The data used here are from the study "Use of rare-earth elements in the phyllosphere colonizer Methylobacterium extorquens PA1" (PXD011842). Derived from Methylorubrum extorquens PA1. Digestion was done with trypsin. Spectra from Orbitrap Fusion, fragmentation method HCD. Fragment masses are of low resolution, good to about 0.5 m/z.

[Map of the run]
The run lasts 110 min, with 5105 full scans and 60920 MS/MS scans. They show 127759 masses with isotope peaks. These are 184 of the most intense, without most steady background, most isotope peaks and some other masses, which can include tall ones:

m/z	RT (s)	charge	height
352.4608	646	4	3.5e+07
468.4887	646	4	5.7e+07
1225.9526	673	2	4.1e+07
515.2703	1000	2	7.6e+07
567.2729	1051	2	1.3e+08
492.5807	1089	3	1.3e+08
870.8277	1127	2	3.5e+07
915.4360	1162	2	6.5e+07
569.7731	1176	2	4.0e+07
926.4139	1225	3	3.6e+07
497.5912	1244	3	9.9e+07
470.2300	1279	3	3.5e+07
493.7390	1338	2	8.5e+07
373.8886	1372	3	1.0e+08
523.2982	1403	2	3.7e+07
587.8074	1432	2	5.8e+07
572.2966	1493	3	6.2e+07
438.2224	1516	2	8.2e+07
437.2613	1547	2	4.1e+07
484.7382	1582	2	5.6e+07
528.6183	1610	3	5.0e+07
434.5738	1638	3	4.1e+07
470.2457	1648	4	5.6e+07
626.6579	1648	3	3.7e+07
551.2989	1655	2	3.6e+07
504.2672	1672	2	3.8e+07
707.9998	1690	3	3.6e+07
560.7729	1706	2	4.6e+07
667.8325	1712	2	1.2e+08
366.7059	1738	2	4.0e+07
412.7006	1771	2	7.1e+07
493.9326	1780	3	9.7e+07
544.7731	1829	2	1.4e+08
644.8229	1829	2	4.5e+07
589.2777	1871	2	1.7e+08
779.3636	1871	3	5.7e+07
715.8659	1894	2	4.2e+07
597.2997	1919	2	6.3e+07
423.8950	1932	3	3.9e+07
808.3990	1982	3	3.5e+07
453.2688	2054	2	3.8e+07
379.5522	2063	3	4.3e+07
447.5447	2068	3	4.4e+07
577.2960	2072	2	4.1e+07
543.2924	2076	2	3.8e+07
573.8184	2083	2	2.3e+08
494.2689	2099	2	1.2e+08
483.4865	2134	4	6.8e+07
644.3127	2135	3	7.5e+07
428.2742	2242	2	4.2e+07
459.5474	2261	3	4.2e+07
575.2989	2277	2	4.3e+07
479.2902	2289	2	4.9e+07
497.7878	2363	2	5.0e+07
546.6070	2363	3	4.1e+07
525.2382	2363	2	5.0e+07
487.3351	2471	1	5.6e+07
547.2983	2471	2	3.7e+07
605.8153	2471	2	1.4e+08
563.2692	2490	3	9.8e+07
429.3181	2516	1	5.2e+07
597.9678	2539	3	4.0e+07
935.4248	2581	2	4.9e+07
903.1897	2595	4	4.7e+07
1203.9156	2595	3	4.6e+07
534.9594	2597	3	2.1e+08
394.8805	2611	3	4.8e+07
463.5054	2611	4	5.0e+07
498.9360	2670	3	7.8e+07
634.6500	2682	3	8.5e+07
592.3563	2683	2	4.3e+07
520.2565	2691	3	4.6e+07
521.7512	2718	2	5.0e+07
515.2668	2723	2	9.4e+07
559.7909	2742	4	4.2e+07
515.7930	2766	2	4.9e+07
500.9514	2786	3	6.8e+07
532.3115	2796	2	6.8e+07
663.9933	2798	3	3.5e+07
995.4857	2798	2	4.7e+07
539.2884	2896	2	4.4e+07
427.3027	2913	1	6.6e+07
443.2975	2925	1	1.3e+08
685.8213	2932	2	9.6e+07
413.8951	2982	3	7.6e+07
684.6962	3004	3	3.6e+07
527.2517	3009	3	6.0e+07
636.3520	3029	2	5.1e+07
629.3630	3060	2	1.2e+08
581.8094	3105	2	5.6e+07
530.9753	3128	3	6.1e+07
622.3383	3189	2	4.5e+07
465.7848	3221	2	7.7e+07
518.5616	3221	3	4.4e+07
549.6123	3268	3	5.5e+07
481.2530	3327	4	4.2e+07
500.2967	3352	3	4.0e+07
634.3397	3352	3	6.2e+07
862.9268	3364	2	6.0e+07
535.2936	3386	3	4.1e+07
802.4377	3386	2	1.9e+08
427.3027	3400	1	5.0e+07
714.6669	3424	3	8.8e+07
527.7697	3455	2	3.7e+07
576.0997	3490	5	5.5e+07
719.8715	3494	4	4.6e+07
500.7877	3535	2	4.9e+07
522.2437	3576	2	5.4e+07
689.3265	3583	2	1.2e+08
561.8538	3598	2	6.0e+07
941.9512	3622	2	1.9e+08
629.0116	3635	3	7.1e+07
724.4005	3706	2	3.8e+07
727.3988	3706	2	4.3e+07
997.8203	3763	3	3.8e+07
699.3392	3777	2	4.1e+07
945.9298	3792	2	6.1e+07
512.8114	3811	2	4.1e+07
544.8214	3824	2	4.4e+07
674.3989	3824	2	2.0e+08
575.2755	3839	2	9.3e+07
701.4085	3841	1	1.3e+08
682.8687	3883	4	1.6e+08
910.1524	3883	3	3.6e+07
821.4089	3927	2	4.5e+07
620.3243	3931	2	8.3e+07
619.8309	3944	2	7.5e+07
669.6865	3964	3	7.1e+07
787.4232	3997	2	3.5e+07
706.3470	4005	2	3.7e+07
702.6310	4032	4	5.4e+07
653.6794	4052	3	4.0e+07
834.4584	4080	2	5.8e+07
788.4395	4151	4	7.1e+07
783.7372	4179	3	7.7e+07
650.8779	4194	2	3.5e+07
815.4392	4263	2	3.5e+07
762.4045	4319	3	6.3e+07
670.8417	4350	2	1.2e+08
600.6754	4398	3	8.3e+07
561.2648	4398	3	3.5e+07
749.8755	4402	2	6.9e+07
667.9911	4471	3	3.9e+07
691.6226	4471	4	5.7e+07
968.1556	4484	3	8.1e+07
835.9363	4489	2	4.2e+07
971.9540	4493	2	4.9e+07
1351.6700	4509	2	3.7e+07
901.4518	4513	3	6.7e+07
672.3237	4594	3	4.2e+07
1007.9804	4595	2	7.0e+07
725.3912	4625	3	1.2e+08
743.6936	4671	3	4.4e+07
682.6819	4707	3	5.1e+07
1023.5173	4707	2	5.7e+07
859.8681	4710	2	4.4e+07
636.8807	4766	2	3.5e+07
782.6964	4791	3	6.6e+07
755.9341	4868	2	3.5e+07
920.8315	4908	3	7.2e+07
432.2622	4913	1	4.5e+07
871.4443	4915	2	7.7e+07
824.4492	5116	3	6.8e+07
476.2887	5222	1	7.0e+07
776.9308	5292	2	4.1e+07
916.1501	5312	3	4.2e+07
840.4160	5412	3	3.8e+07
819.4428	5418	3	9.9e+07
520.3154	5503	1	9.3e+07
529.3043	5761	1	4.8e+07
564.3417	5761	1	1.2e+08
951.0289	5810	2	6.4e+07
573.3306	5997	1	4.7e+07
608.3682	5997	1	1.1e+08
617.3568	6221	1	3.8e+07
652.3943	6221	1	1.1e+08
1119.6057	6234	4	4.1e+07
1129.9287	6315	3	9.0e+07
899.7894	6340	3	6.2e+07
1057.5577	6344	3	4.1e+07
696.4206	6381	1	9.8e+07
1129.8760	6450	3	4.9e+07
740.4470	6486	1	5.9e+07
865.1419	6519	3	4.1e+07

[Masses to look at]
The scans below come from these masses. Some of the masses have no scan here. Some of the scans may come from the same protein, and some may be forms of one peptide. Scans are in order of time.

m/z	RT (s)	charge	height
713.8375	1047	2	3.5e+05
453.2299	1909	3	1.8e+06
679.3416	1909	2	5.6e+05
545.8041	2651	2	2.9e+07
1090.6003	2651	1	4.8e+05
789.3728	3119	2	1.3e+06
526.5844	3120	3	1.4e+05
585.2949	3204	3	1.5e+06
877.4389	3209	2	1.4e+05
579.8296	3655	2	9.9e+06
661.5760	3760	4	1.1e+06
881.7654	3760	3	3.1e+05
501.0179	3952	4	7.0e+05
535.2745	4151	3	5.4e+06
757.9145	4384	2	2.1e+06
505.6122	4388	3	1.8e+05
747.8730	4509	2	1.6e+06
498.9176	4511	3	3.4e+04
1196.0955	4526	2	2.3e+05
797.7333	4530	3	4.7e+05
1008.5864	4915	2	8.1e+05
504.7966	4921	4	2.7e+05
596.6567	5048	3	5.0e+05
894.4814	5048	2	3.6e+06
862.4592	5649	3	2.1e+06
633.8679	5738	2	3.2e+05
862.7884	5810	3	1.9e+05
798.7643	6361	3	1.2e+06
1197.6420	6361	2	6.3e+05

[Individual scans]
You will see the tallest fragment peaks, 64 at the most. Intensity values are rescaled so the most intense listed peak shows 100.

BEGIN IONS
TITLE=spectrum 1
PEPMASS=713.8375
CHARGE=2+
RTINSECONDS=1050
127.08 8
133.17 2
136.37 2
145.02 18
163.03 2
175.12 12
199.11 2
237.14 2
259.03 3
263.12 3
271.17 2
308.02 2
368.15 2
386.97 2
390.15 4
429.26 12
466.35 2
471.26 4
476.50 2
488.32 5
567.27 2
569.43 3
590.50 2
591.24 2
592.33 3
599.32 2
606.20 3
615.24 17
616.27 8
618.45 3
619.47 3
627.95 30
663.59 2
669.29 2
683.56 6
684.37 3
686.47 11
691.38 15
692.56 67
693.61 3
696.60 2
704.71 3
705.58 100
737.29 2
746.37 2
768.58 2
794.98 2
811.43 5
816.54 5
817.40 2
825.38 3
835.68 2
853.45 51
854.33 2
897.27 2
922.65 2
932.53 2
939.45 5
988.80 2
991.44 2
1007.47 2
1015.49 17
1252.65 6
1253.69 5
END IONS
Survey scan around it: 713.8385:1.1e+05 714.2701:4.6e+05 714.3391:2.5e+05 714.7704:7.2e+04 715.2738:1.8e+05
Ion assignments: 145.02 [a1], 175.12 [y1], 259.03 [a3], 471.26 [y4-NH3], 488.32 [y4], 627.95 [y12(2+)], 811.43 [b8], 816.54 [y7], 817.40 [y7 M+1], 939.45 [b9], 1252.65 [b12], 1253.69 [b12 M+1]
ID: (carb)-EGGPARAEQPSER (confidence 0.45)
Protein: DUF1236 domain-containing protein (KEC54_26790, A0AAX3WHE4, Methylorubrum extorquens), if the peptide is right

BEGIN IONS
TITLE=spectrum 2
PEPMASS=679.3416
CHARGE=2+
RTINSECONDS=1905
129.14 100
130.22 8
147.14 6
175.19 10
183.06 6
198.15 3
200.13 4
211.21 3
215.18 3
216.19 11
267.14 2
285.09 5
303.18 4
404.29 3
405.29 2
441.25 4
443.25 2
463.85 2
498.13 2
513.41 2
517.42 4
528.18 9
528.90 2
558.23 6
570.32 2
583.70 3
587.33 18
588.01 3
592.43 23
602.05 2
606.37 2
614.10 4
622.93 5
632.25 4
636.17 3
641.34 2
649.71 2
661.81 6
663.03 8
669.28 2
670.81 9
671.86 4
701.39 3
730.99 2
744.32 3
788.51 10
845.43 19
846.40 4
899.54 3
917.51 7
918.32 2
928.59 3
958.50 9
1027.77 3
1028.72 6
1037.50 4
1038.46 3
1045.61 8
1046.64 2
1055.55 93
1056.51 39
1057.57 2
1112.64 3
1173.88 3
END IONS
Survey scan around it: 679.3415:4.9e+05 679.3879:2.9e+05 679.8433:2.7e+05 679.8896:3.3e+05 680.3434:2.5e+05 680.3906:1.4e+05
Ion assignments: 147.14 [a2], 175.19 [y1 or b2], 303.18 [b3], 513.41 [b5], 528.18 [y9(2+)], 570.32 [b6], 592.43 [y10(2+) or b11(2+)], 701.39 [y5], 788.51 [y6], 845.43 [y7], 846.40 [y7 M+1], 958.50 [y8], 1037.50 [y9-H2O], 1055.55 [y9], 1056.51 [y9 M+1]
ID: SSKPIGSYTFDR (confidence 0.99)
Protein: Putative alpha/beta hydrolase (TK0001_2612, A0A2N9APC6, Methylorubrum extorquens)

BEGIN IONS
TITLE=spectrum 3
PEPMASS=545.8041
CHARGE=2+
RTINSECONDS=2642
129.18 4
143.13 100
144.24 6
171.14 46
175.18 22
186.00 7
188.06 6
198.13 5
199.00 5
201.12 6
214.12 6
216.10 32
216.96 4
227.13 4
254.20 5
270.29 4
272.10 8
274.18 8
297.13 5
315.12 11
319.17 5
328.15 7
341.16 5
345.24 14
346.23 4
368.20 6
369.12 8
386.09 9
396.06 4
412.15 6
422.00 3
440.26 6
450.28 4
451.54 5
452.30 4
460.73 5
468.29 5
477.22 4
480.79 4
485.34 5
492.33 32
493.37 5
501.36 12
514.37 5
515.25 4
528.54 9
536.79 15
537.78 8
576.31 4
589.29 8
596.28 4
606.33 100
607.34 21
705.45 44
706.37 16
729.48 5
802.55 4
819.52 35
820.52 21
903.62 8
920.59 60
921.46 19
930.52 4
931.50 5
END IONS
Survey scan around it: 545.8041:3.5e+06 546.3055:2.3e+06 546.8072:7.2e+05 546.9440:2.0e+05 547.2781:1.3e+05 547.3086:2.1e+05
Ion assignments: 143.13 [a2], 171.14 [b2], 175.18 [y1], 254.20 [b3-H2O], 272.10 [b3], 274.18 [y2], 328.15 [y3-NH3], 345.24 [y3], 368.20 [b4-H2O], 369.12 [b4-NH3], 386.09 [b4], 460.73 [y8(2+)], 468.29 [b5-NH3], 485.34 [b5], 492.33 [y4], 493.37 [y4 M+1], 501.36 [y9-H2O(2+)], 536.79 [precursor-H2O(2+)], 589.29 [y5-NH3], 606.33 [y5], 607.34 [y5 M+1], 705.45 [y6], 706.37 [y6 M+1], 819.52 [y7], 820.52 [y7 M+1], 920.59 [y8], 921.46 [y8 M+1]
ID: AVTNVNFAVR (confidence 0.99)
Protein: DUF1236 domain-containing protein (KEC54_26790, A0AAX3WHE4, Methylorubrum extorquens)

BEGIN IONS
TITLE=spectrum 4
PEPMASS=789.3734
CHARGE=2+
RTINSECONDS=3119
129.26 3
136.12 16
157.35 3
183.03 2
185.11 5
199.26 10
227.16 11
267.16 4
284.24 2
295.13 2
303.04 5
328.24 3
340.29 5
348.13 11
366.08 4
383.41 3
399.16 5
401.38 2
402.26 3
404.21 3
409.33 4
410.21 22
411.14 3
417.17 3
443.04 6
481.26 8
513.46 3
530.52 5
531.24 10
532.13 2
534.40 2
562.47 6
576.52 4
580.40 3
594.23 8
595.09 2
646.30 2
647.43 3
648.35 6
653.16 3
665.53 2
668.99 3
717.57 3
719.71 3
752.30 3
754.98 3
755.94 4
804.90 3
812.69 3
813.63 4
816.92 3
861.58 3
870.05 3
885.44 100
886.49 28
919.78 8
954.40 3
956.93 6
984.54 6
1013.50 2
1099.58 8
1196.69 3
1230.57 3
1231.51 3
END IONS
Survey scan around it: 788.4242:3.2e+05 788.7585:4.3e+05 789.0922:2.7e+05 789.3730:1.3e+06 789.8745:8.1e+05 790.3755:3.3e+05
Ion assignments: 136.12 [imm(Y)], 185.11 [b2], 328.24 [y3-H2O], 348.13 [b3], 399.16 [y4-H2O], 417.17 [y4], 531.24 [y5], 532.13 [y5 M+1], 594.23 [b5], 595.09 [b5 M+1], 646.30 [y6], 885.44 [y9], 886.49 [y9 M+1], 984.54 [y10], 1099.58 [y11], 1230.57 [y12]
ID: LAYMDVPAADNANGR (confidence 0.99)
Protein: Putative alpha/beta hydrolase (TK0001_2612, A0A2N9APC6, Methylorubrum extorquens)

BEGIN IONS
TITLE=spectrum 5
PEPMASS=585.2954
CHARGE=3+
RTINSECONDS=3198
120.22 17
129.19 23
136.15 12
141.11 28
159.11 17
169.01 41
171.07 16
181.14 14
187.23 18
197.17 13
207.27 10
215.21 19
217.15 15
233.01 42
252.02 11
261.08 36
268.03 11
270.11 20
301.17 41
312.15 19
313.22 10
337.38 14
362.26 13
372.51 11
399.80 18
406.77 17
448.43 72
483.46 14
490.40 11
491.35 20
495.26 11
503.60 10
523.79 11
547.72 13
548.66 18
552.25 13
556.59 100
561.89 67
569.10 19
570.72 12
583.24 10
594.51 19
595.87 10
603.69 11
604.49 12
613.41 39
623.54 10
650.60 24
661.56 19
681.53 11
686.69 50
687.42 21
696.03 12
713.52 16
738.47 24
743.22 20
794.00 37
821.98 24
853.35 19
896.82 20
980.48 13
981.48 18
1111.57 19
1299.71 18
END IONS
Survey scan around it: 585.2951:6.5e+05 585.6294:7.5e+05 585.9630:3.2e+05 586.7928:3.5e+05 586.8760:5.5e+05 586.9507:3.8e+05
Ion assignments: 120.22 [imm(F)], 129.19 [y1-H2O], 141.11 [a2], 169.01 [b2], 270.11 [b3], 301.17 [y3], 312.15 [y6(2+)], 556.59 [y11(2+)], 561.89 [y16(3+)], 623.54 [y6], 686.69 [y13(2+)], 738.47 [y7], 743.22 [y14(2+)], 980.48 [y10], 1111.57 [y11]
ID: APTLFIMGANDHNAPGK (confidence 0.99)
Protein: Putative alpha/beta hydrolase (TK0001_2612, A0A2N9APC6, Methylorubrum extorquens)

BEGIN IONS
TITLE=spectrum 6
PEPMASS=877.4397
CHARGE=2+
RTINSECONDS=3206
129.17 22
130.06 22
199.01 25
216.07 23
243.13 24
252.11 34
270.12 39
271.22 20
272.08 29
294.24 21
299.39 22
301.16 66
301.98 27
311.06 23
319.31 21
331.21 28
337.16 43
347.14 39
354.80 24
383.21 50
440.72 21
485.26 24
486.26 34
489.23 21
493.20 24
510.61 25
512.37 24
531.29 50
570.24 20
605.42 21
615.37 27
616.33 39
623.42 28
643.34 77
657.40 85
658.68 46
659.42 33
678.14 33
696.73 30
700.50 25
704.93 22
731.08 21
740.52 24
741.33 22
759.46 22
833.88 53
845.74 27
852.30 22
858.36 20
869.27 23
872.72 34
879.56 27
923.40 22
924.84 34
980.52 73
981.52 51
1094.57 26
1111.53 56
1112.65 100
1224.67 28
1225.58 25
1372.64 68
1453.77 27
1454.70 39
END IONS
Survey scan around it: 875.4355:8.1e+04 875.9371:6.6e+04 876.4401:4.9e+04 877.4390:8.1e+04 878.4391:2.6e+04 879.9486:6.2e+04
Same neutral mass as scan 5, in a different charge state and at about the same time. Shared peaks include that scan's b3, y3, y6, y10 and y11.
Ion assignments: 129.17 [y1-H2O], 130.06 [y1-NH3], 252.11 [b3-H2O], 270.12 [b3], 301.16 [y3], 383.21 [b4], 486.26 [y5], 512.37 [b5-H2O], 615.37 [a6], 623.42 [y6], 643.34 [b6], 852.30 [y8], 923.40 [y9], 980.52 [y10], 981.52 [y10 M+1], 1111.53 [y11], 1224.67 [y12], 1225.58 [y12 M+1], 1453.77 [b14]
ID: APTLFIMGANDHNAPGK (confidence 0.99)
Protein: Putative alpha/beta hydrolase (TK0001_2612, A0A2N9APC6, Methylorubrum extorquens)

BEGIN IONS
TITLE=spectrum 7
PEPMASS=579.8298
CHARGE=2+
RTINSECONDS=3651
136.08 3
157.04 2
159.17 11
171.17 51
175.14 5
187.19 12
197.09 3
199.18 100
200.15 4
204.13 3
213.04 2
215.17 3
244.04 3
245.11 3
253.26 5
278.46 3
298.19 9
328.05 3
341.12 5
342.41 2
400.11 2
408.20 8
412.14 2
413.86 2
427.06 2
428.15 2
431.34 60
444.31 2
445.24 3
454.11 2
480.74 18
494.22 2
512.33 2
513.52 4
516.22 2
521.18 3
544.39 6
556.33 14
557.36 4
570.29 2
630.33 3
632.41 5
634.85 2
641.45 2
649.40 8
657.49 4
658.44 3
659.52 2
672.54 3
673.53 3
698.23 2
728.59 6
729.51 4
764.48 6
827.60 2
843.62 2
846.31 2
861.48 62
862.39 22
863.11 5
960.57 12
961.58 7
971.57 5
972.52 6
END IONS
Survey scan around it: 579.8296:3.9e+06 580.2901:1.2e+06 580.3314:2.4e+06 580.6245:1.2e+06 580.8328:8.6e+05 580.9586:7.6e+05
Ion assignments: 171.17 [a2], 187.19 [y2-NH3], 199.18 [b2], 204.13 [y2], 298.19 [b3], 408.20 [y4], 431.34 [y8(2+)], 480.74 [y9(2+)], 632.41 [y6-NH3], 649.40 [y6], 764.48 [y7], 861.48 [y8], 862.39 [y8 M+1], 960.57 [y9], 961.58 [y9 M+1]
ID: VVVPDQLGFGK (confidence 0.99)
Protein: Putative alpha/beta hydrolase (TK0001_2612, A0A2N9APC6, Methylorubrum extorquens)

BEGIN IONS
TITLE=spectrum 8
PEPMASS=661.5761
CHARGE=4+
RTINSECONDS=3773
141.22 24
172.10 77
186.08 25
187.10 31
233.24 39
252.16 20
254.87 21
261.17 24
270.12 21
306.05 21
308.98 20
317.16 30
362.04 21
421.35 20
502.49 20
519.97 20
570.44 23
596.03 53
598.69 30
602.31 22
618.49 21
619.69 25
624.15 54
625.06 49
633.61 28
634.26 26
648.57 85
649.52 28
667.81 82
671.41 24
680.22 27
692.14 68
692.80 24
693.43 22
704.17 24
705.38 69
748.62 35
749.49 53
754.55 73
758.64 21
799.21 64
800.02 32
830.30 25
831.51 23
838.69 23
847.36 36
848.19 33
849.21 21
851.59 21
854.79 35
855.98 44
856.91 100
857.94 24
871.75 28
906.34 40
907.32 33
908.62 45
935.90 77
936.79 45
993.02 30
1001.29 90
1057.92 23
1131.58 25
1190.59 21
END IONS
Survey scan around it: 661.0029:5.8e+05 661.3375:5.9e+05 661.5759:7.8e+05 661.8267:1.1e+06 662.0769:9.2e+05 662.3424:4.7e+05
Compared with scan 5, this peptide measures about 889.41 Da heavier. The peaks in common include that scan's b3. Moved by the same mass, divided by the ion's charge: scan 5's y3 to 1190.59 (y11 here), y11(2+) to 1001.29 (y19(2+) here).
Ion assignments: 141.22 [a2], 252.16 [b3-H2O], 270.12 [b3], 306.05 [y2], 317.16 [y5(2+)], 421.35 [y12(3+)], 596.03 [y11(2+)], 598.69 [b18(3+)], 624.15 [y18(3+)], 667.81 [y19(3+)], 692.14 [b13(2+)], 704.17 [y6], 705.38 [y20(3+)], 754.55 [y21(3+)], 851.59 [y7], 871.75 [y16(2+)], 908.62 [y8], 935.90 [y18(2+)], 1001.29 [y19(2+)], 1057.92 [y20(2+)], 1131.58 [b11], 1190.59 [y11]
ID: APTLFIMGANDHNAPGKGFAPTEMR (confidence 0.99)
Protein: Putative alpha/beta hydrolase (TK0001_2612, A0A2N9APC6, Methylorubrum extorquens)

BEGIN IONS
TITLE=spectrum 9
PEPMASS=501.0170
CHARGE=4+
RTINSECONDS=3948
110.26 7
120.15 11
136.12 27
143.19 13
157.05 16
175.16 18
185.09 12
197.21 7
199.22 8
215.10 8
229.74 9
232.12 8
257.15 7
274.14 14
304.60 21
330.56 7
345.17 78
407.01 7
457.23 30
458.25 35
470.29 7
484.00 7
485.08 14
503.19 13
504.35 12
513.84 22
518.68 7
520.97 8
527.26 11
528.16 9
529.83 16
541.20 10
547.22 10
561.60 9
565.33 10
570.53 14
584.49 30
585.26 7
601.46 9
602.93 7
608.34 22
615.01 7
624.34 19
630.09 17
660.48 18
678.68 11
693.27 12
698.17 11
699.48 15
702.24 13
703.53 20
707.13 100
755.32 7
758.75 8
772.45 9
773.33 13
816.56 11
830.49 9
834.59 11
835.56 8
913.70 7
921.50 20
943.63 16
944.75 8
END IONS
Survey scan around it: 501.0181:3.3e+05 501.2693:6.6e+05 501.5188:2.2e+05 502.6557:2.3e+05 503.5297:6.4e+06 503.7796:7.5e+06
Ion assignments: 110.26 [imm(H)], 120.15 [imm(F)], 157.05 [y1-H2O], 175.16 [y1], 257.15 [y2-NH3], 274.14 [y2], 345.17 [y3], 458.25 [y4], 520.97 [y10-H2O(2+)], 527.26 [b4-H2O], 529.83 [y10(2+)], 541.20 [b9(2+)], 565.33 [y11(2+)], 584.49 [b10(2+)], 615.01 [y12(2+)], 660.48 [b5], 678.68 [b12(2+)], 703.53 [y7], 707.13 [b13(2+)], 755.32 [b6-H2O], 772.45 [b14(2+)], 773.33 [b6], 834.59 [y8], 921.50 [y9], 943.63 [b8]
ID: IQRFDIVAHSMGGMLAVR (confidence 0.99)
Protein: Putative alpha/beta hydrolase (TK0001_2612, A0A2N9APC6, Methylorubrum extorquens)

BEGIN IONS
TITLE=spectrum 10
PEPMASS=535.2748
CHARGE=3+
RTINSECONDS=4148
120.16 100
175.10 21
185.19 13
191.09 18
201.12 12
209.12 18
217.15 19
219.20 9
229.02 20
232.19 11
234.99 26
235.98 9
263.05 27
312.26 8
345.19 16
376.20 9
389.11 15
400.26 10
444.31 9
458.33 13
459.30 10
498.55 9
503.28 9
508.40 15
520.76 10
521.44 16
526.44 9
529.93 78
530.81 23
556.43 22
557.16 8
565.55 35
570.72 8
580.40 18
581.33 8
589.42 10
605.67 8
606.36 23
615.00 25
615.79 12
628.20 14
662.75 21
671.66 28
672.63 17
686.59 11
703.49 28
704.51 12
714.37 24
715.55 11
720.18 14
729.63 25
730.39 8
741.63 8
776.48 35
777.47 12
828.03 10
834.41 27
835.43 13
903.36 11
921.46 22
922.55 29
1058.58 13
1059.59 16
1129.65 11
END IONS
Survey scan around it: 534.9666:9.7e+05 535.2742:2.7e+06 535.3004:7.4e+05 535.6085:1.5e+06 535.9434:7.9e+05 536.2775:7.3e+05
Against scan 9, this peptide measures about 397.24 Da lighter. Recurring here: that scan's y3, y4, y7, y8, y9, y10(2+), y11(2+) and y12(2+). Moved by the same mass, divided by the ion's charge: that scan's b5 to 263.05 (b2 here), b6 to 376.20 (b3 here), b13(2+) to 508.40 (b10(2+) here).
Ion assignments: 120.16 [imm(F)], 175.10 [y1], 263.05 [b2], 345.19 [y3], 376.20 [b3], 458.33 [y4], 508.40 [b10(2+)], 529.93 [y10(2+)], 557.16 [y11-NH3(2+)], 565.55 [y11(2+)], 589.42 [y5], 605.67 [y12-H2O(2+)], 615.00 [y12(2+)], 671.66 [y13(2+)], 703.49 [y7], 704.51 [y7 M+1], 834.41 [y8], 835.43 [y8 M+1], 921.46 [y9], 1058.58 [y10], 1129.65 [y11]
ID: FDIVAHSMGGMLAVR (confidence 0.99)
Protein: Putative alpha/beta hydrolase (TK0001_2612, A0A2N9APC6, Methylorubrum extorquens)

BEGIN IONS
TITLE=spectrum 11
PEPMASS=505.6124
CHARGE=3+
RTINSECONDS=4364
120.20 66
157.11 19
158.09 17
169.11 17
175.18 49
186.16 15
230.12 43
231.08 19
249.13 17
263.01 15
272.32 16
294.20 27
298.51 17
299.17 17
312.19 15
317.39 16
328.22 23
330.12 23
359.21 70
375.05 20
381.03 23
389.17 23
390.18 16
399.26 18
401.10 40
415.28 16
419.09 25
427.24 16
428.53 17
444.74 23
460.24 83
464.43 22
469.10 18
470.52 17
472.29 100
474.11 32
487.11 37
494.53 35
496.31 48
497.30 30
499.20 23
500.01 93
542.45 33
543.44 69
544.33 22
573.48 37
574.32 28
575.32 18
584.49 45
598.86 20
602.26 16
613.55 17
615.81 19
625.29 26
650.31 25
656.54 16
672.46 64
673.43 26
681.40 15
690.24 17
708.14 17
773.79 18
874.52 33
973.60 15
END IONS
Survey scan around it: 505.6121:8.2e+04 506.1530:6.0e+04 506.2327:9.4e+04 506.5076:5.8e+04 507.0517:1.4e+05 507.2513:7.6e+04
Ion assignments: 120.20 [imm(F)], 157.11 [y1-H2O], 175.18 [y1], 249.13 [b2], 359.21 [y3], 427.24 [b4-H2O], 472.29 [y4], 487.11 [b9(2+) or y9(2+)], 500.01 [precursor-H2O(3+)], 542.45 [b5], 543.44 [y5], 544.33 [y5 M+1], 584.49 [y11(2+)], 672.46 [y6], 673.43 [y6 M+1], 874.52 [y8], 973.60 [y9]
ID: FTVPPVSDEALIAR (confidence 0.99)
Protein: Putative alpha/beta hydrolase (TK0001_2612, A0A2N9APC6, Methylorubrum extorquens)

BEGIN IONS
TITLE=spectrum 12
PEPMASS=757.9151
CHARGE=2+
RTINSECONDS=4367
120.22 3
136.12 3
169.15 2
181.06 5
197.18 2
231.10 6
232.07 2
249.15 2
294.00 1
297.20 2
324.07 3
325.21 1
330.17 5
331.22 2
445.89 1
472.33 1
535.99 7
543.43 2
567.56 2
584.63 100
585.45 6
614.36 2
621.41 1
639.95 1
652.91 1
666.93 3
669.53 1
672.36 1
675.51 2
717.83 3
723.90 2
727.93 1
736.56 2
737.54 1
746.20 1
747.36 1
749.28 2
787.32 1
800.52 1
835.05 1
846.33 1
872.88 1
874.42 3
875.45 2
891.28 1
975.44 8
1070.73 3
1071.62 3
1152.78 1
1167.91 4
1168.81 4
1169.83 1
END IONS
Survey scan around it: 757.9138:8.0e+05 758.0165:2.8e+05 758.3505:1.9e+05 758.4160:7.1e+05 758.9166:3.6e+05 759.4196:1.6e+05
Ion assignments: 231.10 [b2-H2O], 330.17 [b3-H2O], 535.99 [y10(2+)], 584.63 [y11(2+)], 874.42 [y8], 875.45 [y8 M+1], 1070.73 [y10], 1167.91 [y11]
ID: FTVPPVSDEALIAR (confidence 0.99)
Protein: Putative alpha/beta hydrolase (TK0001_2612, A0A2N9APC6, Methylorubrum extorquens)

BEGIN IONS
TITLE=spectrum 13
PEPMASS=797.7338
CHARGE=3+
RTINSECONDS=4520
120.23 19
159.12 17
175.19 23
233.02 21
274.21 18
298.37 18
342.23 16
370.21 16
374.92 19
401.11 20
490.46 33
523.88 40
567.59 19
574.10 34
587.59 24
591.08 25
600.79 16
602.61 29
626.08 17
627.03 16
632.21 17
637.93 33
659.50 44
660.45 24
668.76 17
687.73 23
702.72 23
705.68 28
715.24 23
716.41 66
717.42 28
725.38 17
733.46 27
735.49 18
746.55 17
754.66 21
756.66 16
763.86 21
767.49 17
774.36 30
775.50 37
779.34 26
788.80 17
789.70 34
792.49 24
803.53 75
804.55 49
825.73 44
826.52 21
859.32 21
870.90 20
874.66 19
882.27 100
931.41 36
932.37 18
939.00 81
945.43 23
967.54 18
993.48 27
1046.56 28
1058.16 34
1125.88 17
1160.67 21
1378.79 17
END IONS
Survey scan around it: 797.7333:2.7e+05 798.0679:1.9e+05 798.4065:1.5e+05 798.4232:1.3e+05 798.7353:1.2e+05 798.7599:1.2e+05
Ion assignments: 175.19 [y1], 274.21 [y2], 523.88 [b10(2+)], 602.61 [y6], 637.93 [b12(2+)], 659.50 [y7], 660.45 [y7 M+1], 687.73 [b13(2+)], 716.41 [y8], 717.42 [y8 M+1], 733.46 [b7], 803.53 [y9], 804.55 [y9 M+1], 874.66 [y10], 931.41 [y11], 932.37 [y11 M+1], 1046.56 [b10]
ID: MASVQSELEAVEVSGASGGGAVTVR (confidence 0.90)
Protein: Nucleoid-associated protein BK022_10135 (BK022_10135, A0A1S1P191, Methylorubrum extorquens)

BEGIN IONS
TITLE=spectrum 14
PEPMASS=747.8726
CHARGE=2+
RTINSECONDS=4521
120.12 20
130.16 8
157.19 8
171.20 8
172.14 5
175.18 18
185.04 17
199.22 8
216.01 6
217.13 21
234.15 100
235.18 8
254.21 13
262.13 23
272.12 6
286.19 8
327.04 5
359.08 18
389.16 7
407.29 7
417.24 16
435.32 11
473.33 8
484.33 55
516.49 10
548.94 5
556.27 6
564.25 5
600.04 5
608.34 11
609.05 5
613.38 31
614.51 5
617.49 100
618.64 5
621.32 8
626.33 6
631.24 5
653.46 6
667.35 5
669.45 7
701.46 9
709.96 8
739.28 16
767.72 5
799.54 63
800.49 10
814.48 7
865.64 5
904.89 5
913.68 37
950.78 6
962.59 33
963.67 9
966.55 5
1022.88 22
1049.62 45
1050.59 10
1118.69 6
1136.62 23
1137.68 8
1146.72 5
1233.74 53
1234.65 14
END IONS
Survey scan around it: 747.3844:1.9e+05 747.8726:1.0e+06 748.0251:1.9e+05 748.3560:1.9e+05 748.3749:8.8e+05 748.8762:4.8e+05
Ion assignments: 120.12 [imm(F)], 157.19 [y1-H2O], 175.18 [y1], 234.15 [a2], 262.13 [b2], 359.08 [b3], 484.33 [y4], 516.49 [y8-H2O(2+)], 608.34 [y10-H2O(2+)], 613.38 [y5], 614.51 [y5 M+1], 617.49 [y10(2+)], 799.54 [y6], 800.49 [y6 M+1], 962.59 [y7], 963.67 [y7 M+1], 1049.62 [y8], 1050.59 [y8 M+1], 1118.69 [y9-H2O], 1136.62 [y9], 1137.68 [y9 M+1], 1233.74 [y10], 1234.65 [y10 M+1]
ID: NFPSSYWEPVIR (confidence 0.99)
Protein: Putative alpha/beta hydrolase (TK0001_2612, A0A2N9APC6, Methylorubrum extorquens)

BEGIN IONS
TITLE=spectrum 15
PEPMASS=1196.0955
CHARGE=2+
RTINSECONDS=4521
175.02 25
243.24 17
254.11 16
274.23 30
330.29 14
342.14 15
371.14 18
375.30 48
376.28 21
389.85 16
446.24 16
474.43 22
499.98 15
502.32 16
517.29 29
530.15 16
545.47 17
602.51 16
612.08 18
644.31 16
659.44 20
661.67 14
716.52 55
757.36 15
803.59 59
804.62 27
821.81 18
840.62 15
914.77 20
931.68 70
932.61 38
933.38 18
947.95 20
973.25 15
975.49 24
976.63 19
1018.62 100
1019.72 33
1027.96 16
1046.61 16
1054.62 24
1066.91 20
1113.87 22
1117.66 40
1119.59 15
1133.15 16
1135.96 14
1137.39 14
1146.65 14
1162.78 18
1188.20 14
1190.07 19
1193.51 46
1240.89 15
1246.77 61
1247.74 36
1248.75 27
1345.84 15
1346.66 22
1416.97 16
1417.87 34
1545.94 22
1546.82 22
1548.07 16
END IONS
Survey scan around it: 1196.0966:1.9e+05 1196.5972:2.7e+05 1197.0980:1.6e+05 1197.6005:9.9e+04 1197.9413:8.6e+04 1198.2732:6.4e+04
The same neutral mass as scan 13, at another charge and at about the same time. Shared peaks include scan 13's b10, y2, y6, y7, y8, y9 and y11.
Ion assignments: 274.23 [y2], 375.30 [y3], 474.43 [y4], 517.29 [b5], 545.47 [y5], 602.51 [y6], 659.44 [y7], 716.52 [y8], 803.59 [y9], 804.62 [y9 M+1], 931.68 [y11], 932.61 [y11 M+1], 975.49 [b9], 976.63 [b9 M+1], 1018.62 [y12], 1019.72 [y12 M+1], 1046.61 [b10], 1117.66 [y13], 1246.77 [y14], 1247.74 [y14 M+1], 1345.84 [y15], 1416.97 [y16], 1545.94 [y17], 1546.82 [y17 M+1]
ID: MASVQSELEAVEVSGASGGGAVTVR (confidence 0.99)
Protein: Nucleoid-associated protein BK022_10135 (BK022_10135, A0A1S1P191, Methylorubrum extorquens)

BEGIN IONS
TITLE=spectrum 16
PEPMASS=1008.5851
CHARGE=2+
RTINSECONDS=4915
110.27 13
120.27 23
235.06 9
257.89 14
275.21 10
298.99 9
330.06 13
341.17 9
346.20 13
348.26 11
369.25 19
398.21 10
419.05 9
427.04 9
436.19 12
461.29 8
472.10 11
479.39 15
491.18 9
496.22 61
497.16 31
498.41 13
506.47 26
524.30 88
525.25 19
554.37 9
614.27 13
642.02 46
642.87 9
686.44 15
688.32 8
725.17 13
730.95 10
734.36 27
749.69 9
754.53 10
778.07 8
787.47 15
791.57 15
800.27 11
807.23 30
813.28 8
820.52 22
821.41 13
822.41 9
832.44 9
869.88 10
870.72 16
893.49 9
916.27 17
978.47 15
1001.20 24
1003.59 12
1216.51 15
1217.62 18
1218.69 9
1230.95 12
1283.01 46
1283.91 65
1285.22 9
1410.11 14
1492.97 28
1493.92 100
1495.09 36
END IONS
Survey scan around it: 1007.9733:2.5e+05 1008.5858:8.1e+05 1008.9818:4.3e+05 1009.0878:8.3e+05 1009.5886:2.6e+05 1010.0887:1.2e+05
Ion assignments: 110.27 [imm(H)], 369.25 [b4-H2O], 506.47 [y4 or b5-H2O], 524.30 [b5], 525.25 [b5 M+1], 642.02 [y12(2+)], 686.44 [y6-H2O], 734.36 [b7], 791.57 [y7], 1283.01 [y12], 1492.97 [y14]
ID: SVSLHPLPPAILSVVPAYR (confidence 0.60)
Protein: DUF1236 domain-containing protein (KEC54_26790, A0AAX3WHE4, Methylorubrum extorquens), if the peptide is right

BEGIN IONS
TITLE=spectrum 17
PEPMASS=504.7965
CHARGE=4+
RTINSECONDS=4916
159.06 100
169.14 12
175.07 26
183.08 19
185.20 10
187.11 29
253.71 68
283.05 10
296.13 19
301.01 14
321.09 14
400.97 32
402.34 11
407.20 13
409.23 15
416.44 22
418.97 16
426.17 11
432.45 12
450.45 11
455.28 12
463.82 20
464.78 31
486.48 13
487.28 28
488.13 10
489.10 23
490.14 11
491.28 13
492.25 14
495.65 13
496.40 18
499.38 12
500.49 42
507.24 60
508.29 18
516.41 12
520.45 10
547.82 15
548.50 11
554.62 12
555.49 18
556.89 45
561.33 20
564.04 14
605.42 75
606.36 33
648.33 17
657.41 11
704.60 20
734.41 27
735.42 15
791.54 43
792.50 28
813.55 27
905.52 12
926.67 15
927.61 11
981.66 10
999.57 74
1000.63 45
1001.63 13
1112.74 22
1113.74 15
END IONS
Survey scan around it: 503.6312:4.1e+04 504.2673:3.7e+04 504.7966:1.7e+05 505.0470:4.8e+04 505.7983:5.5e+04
Ion assignments: 159.06 [a2], 169.14 [b2-H2O], 175.07 [y1], 187.11 [b2], 253.71 [y4(2+)], 409.23 [y3], 416.44 [b8(2+)], 464.78 [b9(2+)], 556.89 [b11(2+)], 605.42 [y5], 606.36 [y5 M+1], 704.60 [y6], 734.41 [b7], 735.42 [b7 M+1], 791.54 [y7], 792.50 [y7 M+1], 813.55 [b8-H2O], 999.57 [b10], 1000.63 [b10 M+1], 1112.74 [b11], 1113.74 [b11 M+1]
ID: SVSLHPLPPAILSVVPAYR (confidence 0.99)
Protein: DUF1236 domain-containing protein (KEC54_26790, A0AAX3WHE4, Methylorubrum extorquens)

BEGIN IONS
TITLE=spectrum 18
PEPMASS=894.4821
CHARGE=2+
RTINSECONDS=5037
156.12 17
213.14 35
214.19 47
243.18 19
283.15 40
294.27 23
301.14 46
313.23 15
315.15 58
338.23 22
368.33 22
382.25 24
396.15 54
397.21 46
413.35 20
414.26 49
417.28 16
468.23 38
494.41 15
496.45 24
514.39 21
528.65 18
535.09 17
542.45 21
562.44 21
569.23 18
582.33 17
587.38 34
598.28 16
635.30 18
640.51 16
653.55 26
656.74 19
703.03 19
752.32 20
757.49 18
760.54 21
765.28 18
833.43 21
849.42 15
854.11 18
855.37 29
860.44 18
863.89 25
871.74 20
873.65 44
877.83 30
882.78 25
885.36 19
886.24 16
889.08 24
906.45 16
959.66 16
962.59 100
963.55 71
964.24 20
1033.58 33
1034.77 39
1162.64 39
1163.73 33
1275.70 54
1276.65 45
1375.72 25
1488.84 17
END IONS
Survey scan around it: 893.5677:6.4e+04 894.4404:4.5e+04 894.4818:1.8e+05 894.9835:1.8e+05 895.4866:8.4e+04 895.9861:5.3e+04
Ion assignments: 214.19 [b2], 283.15 [b3-H2O], 301.14 [b3], 338.23 [y2], 414.26 [b4], 496.45 [b5-NH3], 582.33 [y4], 752.32 [y6], 885.36 [precursor-H2O(2+)], 906.45 [b9-NH3], 962.59 [y8], 963.55 [y8 M+1], 1033.58 [y9], 1162.64 [y10], 1163.73 [y10 M+1], 1275.70 [y11], 1276.65 [y11 M+1]
ID: VNSLVLEAPIGLEDYR (confidence 0.99)
Protein: Putative alpha/beta hydrolase (TK0001_2612, A0A2N9APC6, Methylorubrum extorquens)

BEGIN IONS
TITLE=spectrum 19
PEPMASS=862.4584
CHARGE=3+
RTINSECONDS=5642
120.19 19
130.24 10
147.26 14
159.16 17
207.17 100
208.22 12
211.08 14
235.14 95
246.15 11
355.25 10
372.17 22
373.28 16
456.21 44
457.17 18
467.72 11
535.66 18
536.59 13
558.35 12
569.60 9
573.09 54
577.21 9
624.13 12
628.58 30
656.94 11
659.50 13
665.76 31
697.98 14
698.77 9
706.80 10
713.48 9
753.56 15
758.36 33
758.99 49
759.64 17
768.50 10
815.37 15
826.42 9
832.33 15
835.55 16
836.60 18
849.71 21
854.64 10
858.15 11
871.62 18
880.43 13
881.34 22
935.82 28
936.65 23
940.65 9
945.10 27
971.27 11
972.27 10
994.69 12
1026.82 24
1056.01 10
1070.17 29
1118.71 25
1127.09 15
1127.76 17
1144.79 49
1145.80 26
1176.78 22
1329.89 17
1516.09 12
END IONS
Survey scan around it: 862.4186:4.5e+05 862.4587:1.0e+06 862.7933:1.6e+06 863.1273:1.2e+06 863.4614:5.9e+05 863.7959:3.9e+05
Ion assignments: 120.19 [imm(F)], 147.26 [y1], 159.16 [imm(W)], 207.17 [a2], 235.14 [b2], 246.15 [y2], 456.21 [y4], 457.17 [y4 M+1], 569.60 [y5], 573.09 [y10(2+)], 665.76 [y12(2+)], 758.36 [y13(2+)], 815.37 [y14(2+)], 826.42 [b7 or b14(2+)], 835.55 [y7], 880.43 [y15(2+)], 1127.09 [y19(2+)], 1127.76 [y10-NH3], 1144.79 [y10], 1145.80 [y10 M+1], 1329.89 [y12], 1516.09 [y13]
ID: SFVNSYQMIWGQPIVHEIPLVK (confidence 0.99)
Protein: Putative alpha/beta hydrolase (TK0001_2612, A0A2N9APC6, Methylorubrum extorquens)

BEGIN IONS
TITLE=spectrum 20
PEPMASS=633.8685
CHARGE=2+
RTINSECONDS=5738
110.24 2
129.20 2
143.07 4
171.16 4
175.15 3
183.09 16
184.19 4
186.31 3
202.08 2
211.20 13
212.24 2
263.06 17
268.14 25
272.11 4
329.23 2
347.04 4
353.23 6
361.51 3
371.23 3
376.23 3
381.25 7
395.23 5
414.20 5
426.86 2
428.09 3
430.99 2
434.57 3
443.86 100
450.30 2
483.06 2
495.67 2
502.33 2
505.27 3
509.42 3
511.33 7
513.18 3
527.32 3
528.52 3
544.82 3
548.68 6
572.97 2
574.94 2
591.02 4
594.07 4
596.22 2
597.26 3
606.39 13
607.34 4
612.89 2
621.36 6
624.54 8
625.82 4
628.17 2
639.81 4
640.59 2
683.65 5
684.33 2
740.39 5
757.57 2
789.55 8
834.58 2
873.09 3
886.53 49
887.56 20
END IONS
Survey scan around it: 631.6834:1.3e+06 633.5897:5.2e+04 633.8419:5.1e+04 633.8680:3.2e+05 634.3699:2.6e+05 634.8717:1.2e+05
Ion assignments: 143.07 [a2], 171.16 [b2], 263.06 [y2], 268.14 [b3], 353.23 [a4], 376.23 [y3], 381.25 [b4], 443.86 [y8(2+)], 450.30 [a5], 789.55 [y7], 886.53 [y8], 887.56 [y8 M+1]
ID: GLPLPPGMKLPF (confidence 0.99)
Protein: Nucleoid-associated protein BK022_10135 (BK022_10135, A0A1S1P191, Methylorubrum extorquens)

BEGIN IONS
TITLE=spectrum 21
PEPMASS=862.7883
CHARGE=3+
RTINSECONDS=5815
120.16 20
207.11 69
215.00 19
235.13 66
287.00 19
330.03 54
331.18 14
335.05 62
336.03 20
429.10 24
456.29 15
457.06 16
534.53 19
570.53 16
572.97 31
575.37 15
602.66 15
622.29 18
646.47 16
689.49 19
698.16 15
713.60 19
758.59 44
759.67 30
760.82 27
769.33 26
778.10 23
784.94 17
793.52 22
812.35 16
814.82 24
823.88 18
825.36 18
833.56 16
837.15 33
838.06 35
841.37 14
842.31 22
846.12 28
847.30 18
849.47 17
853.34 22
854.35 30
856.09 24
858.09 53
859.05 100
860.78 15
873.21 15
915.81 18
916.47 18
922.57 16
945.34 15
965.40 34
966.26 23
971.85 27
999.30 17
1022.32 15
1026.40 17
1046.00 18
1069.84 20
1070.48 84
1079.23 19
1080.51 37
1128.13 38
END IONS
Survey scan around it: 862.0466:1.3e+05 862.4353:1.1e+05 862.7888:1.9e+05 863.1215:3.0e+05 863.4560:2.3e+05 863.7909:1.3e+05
Ion assignments: none made
ID: no confident match

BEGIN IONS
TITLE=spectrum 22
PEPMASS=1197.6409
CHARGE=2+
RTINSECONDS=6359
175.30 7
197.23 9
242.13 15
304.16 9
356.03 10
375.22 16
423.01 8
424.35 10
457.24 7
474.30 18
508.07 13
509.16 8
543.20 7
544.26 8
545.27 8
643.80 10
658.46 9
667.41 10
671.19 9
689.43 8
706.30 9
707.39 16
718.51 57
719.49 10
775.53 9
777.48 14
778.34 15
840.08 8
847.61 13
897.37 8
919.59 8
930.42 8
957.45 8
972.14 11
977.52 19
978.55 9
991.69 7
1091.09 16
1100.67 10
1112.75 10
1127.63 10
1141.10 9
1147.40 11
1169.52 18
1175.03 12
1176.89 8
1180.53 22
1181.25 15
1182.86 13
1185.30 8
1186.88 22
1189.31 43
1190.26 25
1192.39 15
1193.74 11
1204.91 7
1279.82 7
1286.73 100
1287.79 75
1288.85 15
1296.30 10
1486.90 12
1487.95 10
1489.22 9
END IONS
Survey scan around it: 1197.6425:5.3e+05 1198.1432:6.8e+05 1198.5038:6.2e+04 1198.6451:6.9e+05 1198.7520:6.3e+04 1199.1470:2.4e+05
Ion assignments: 175.30 [y1], 242.13 [b2], 375.22 [y3], 474.30 [b4 or y4], 543.20 [b5-H2O], 544.26 [b5-NH3], 643.80 [y12(2+)], 706.30 [b6-H2O], 707.39 [b6-NH3], 718.51 [y6], 719.49 [y6 M+1], 777.48 [b7-H2O], 778.34 [b7-NH3], 847.61 [y7], 977.52 [b9-H2O], 1100.67 [y10-H2O], 1286.73 [y12], 1287.79 [y12 M+1], 1486.90 [y14], 1487.95 [y14 M+1]
ID: QLMTSYALSIPASAIEPFVSIR (confidence 0.90)
Protein: Putative alpha/beta hydrolase (TK0001_2612, A0A2N9APC6, Methylorubrum extorquens)

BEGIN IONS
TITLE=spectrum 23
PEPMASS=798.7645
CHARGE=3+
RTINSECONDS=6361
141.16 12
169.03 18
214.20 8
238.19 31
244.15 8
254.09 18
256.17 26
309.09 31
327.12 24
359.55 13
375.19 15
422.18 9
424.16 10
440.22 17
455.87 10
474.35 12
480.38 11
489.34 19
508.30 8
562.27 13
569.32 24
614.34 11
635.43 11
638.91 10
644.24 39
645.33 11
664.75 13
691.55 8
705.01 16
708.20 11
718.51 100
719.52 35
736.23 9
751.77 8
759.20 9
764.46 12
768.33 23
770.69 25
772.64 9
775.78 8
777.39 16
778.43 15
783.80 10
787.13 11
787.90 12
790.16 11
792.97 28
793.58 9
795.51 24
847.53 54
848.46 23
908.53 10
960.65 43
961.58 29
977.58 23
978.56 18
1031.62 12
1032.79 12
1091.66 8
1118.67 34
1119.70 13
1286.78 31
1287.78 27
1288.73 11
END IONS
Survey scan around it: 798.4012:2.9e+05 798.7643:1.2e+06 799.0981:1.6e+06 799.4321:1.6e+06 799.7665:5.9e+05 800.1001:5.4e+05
The same neutral mass as scan 22, at another charge and at about the same time. The peaks in common include scan 22's y3, y6, y7, y12 and y12(2+).
Ion assignments: 214.20 [a2], 375.19 [y3], 474.35 [y4 or b4], 638.91 [b12(2+)], 644.24 [y12(2+)], 718.51 [y6], 719.52 [y6 M+1], 777.39 [b7-H2O], 792.97 [precursor-H2O(3+)], 795.51 [b7], 847.53 [y7], 848.46 [y7 M+1], 908.53 [b8], 960.65 [y8], 961.58 [y8 M+1], 977.58 [b9-H2O], 1031.62 [y9], 1118.67 [y10], 1119.70 [y10 M+1], 1286.78 [y12], 1287.78 [y12 M+1]
ID: QLMTSYALSIPASAIEPFVSIR (confidence 0.90)
Protein: Putative alpha/beta hydrolase (TK0001_2612, A0A2N9APC6, Methylorubrum extorquens)

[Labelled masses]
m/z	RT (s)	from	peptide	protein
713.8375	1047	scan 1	(carb)-EGGPARAEQPSER (only a guess)	DUF1236 domain-containing protein (A0AAX3WHE4), if the peptide is right
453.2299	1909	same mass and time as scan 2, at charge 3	SSKPIGSYTFDR	Putative alpha/beta hydrolase (A0A2N9APC6)
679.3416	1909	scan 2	SSKPIGSYTFDR	Putative alpha/beta hydrolase (A0A2N9APC6)
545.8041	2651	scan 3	AVTNVNFAVR	DUF1236 domain-containing protein (A0AAX3WHE4)
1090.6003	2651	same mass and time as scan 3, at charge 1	AVTNVNFAVR	DUF1236 domain-containing protein (A0AAX3WHE4)
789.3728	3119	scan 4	LAYMDVPAADNANGR	Putative alpha/beta hydrolase (A0A2N9APC6)
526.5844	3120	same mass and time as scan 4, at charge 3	LAYMDVPAADNANGR	Putative alpha/beta hydrolase (A0A2N9APC6)
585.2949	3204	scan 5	APTLFIMGANDHNAPGK	Putative alpha/beta hydrolase (A0A2N9APC6)
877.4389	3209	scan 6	APTLFIMGANDHNAPGK	Putative alpha/beta hydrolase (A0A2N9APC6)
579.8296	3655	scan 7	VVVPDQLGFGK	Putative alpha/beta hydrolase (A0A2N9APC6)
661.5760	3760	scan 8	APTLFIMGANDHNAPGKGFAPTEMR	Putative alpha/beta hydrolase (A0A2N9APC6)
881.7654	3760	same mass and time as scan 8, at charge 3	APTLFIMGANDHNAPGKGFAPTEMR	Putative alpha/beta hydrolase (A0A2N9APC6)
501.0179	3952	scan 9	IQRFDIVAHSMGGMLAVR	Putative alpha/beta hydrolase (A0A2N9APC6)
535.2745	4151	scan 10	FDIVAHSMGGMLAVR	Putative alpha/beta hydrolase (A0A2N9APC6)
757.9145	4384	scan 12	FTVPPVSDEALIAR	Putative alpha/beta hydrolase (A0A2N9APC6)
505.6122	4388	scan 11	FTVPPVSDEALIAR	Putative alpha/beta hydrolase (A0A2N9APC6)
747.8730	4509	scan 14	NFPSSYWEPVIR	Putative alpha/beta hydrolase (A0A2N9APC6)
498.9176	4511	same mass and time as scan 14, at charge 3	NFPSSYWEPVIR	Putative alpha/beta hydrolase (A0A2N9APC6)
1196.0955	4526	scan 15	MASVQSELEAVEVSGASGGGAVTVR	Nucleoid-associated protein BK022_10135 (A0A1S1P191)
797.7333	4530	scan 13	MASVQSELEAVEVSGASGGGAVTVR	Nucleoid-associated protein BK022_10135 (A0A1S1P191)
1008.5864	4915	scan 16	SVSLHPLPPAILSVVPAYR (uncertain)	DUF1236 domain-containing protein (A0AAX3WHE4), if the peptide is right
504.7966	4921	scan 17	SVSLHPLPPAILSVVPAYR	DUF1236 domain-containing protein (A0AAX3WHE4)
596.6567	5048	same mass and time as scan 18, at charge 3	VNSLVLEAPIGLEDYR	Putative alpha/beta hydrolase (A0A2N9APC6)
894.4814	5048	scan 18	VNSLVLEAPIGLEDYR	Putative alpha/beta hydrolase (A0A2N9APC6)
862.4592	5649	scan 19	SFVNSYQMIWGQPIVHEIPLVK	Putative alpha/beta hydrolase (A0A2N9APC6)
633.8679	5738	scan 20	GLPLPPGMKLPF	Nucleoid-associated protein BK022_10135 (A0A1S1P191)
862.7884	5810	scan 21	no label	-
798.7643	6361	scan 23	QLMTSYALSIPASAIEPFVSIR	Putative alpha/beta hydrolase (A0A2N9APC6)
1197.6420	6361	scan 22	QLMTSYALSIPASAIEPFVSIR	Putative alpha/beta hydrolase (A0A2N9APC6)

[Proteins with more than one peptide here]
- Scans 2, 4, 5, 6, 7, 8, 9, 10, 11, 12, 14, 18, 19, 22 and 23: 12 peptides of Putative alpha/beta hydrolase (TK0001_2612, A0A2N9APC6, Methylorubrum extorquens). These scans cover residues 60-74, 83-94, 103-125, 139-156, 165-194, 206-227 and 242-288 of its 339 residues.
- Scans 3 and 17: 2 peptides of DUF1236 domain-containing protein (KEC54_26790, A0AAX3WHE4, Methylorubrum extorquens). These scans cover residues 207-216 and 224-242 of its 269 residues. Scans 1 and 16 may belong here too.
- Scans 13, 15 and 20: 2 peptides of Nucleoid-associated protein BK022_10135 (BK022_10135, A0A1S1P191, Methylorubrum extorquens). These scans cover residues 18-42 and 96-107 of its 107 residues.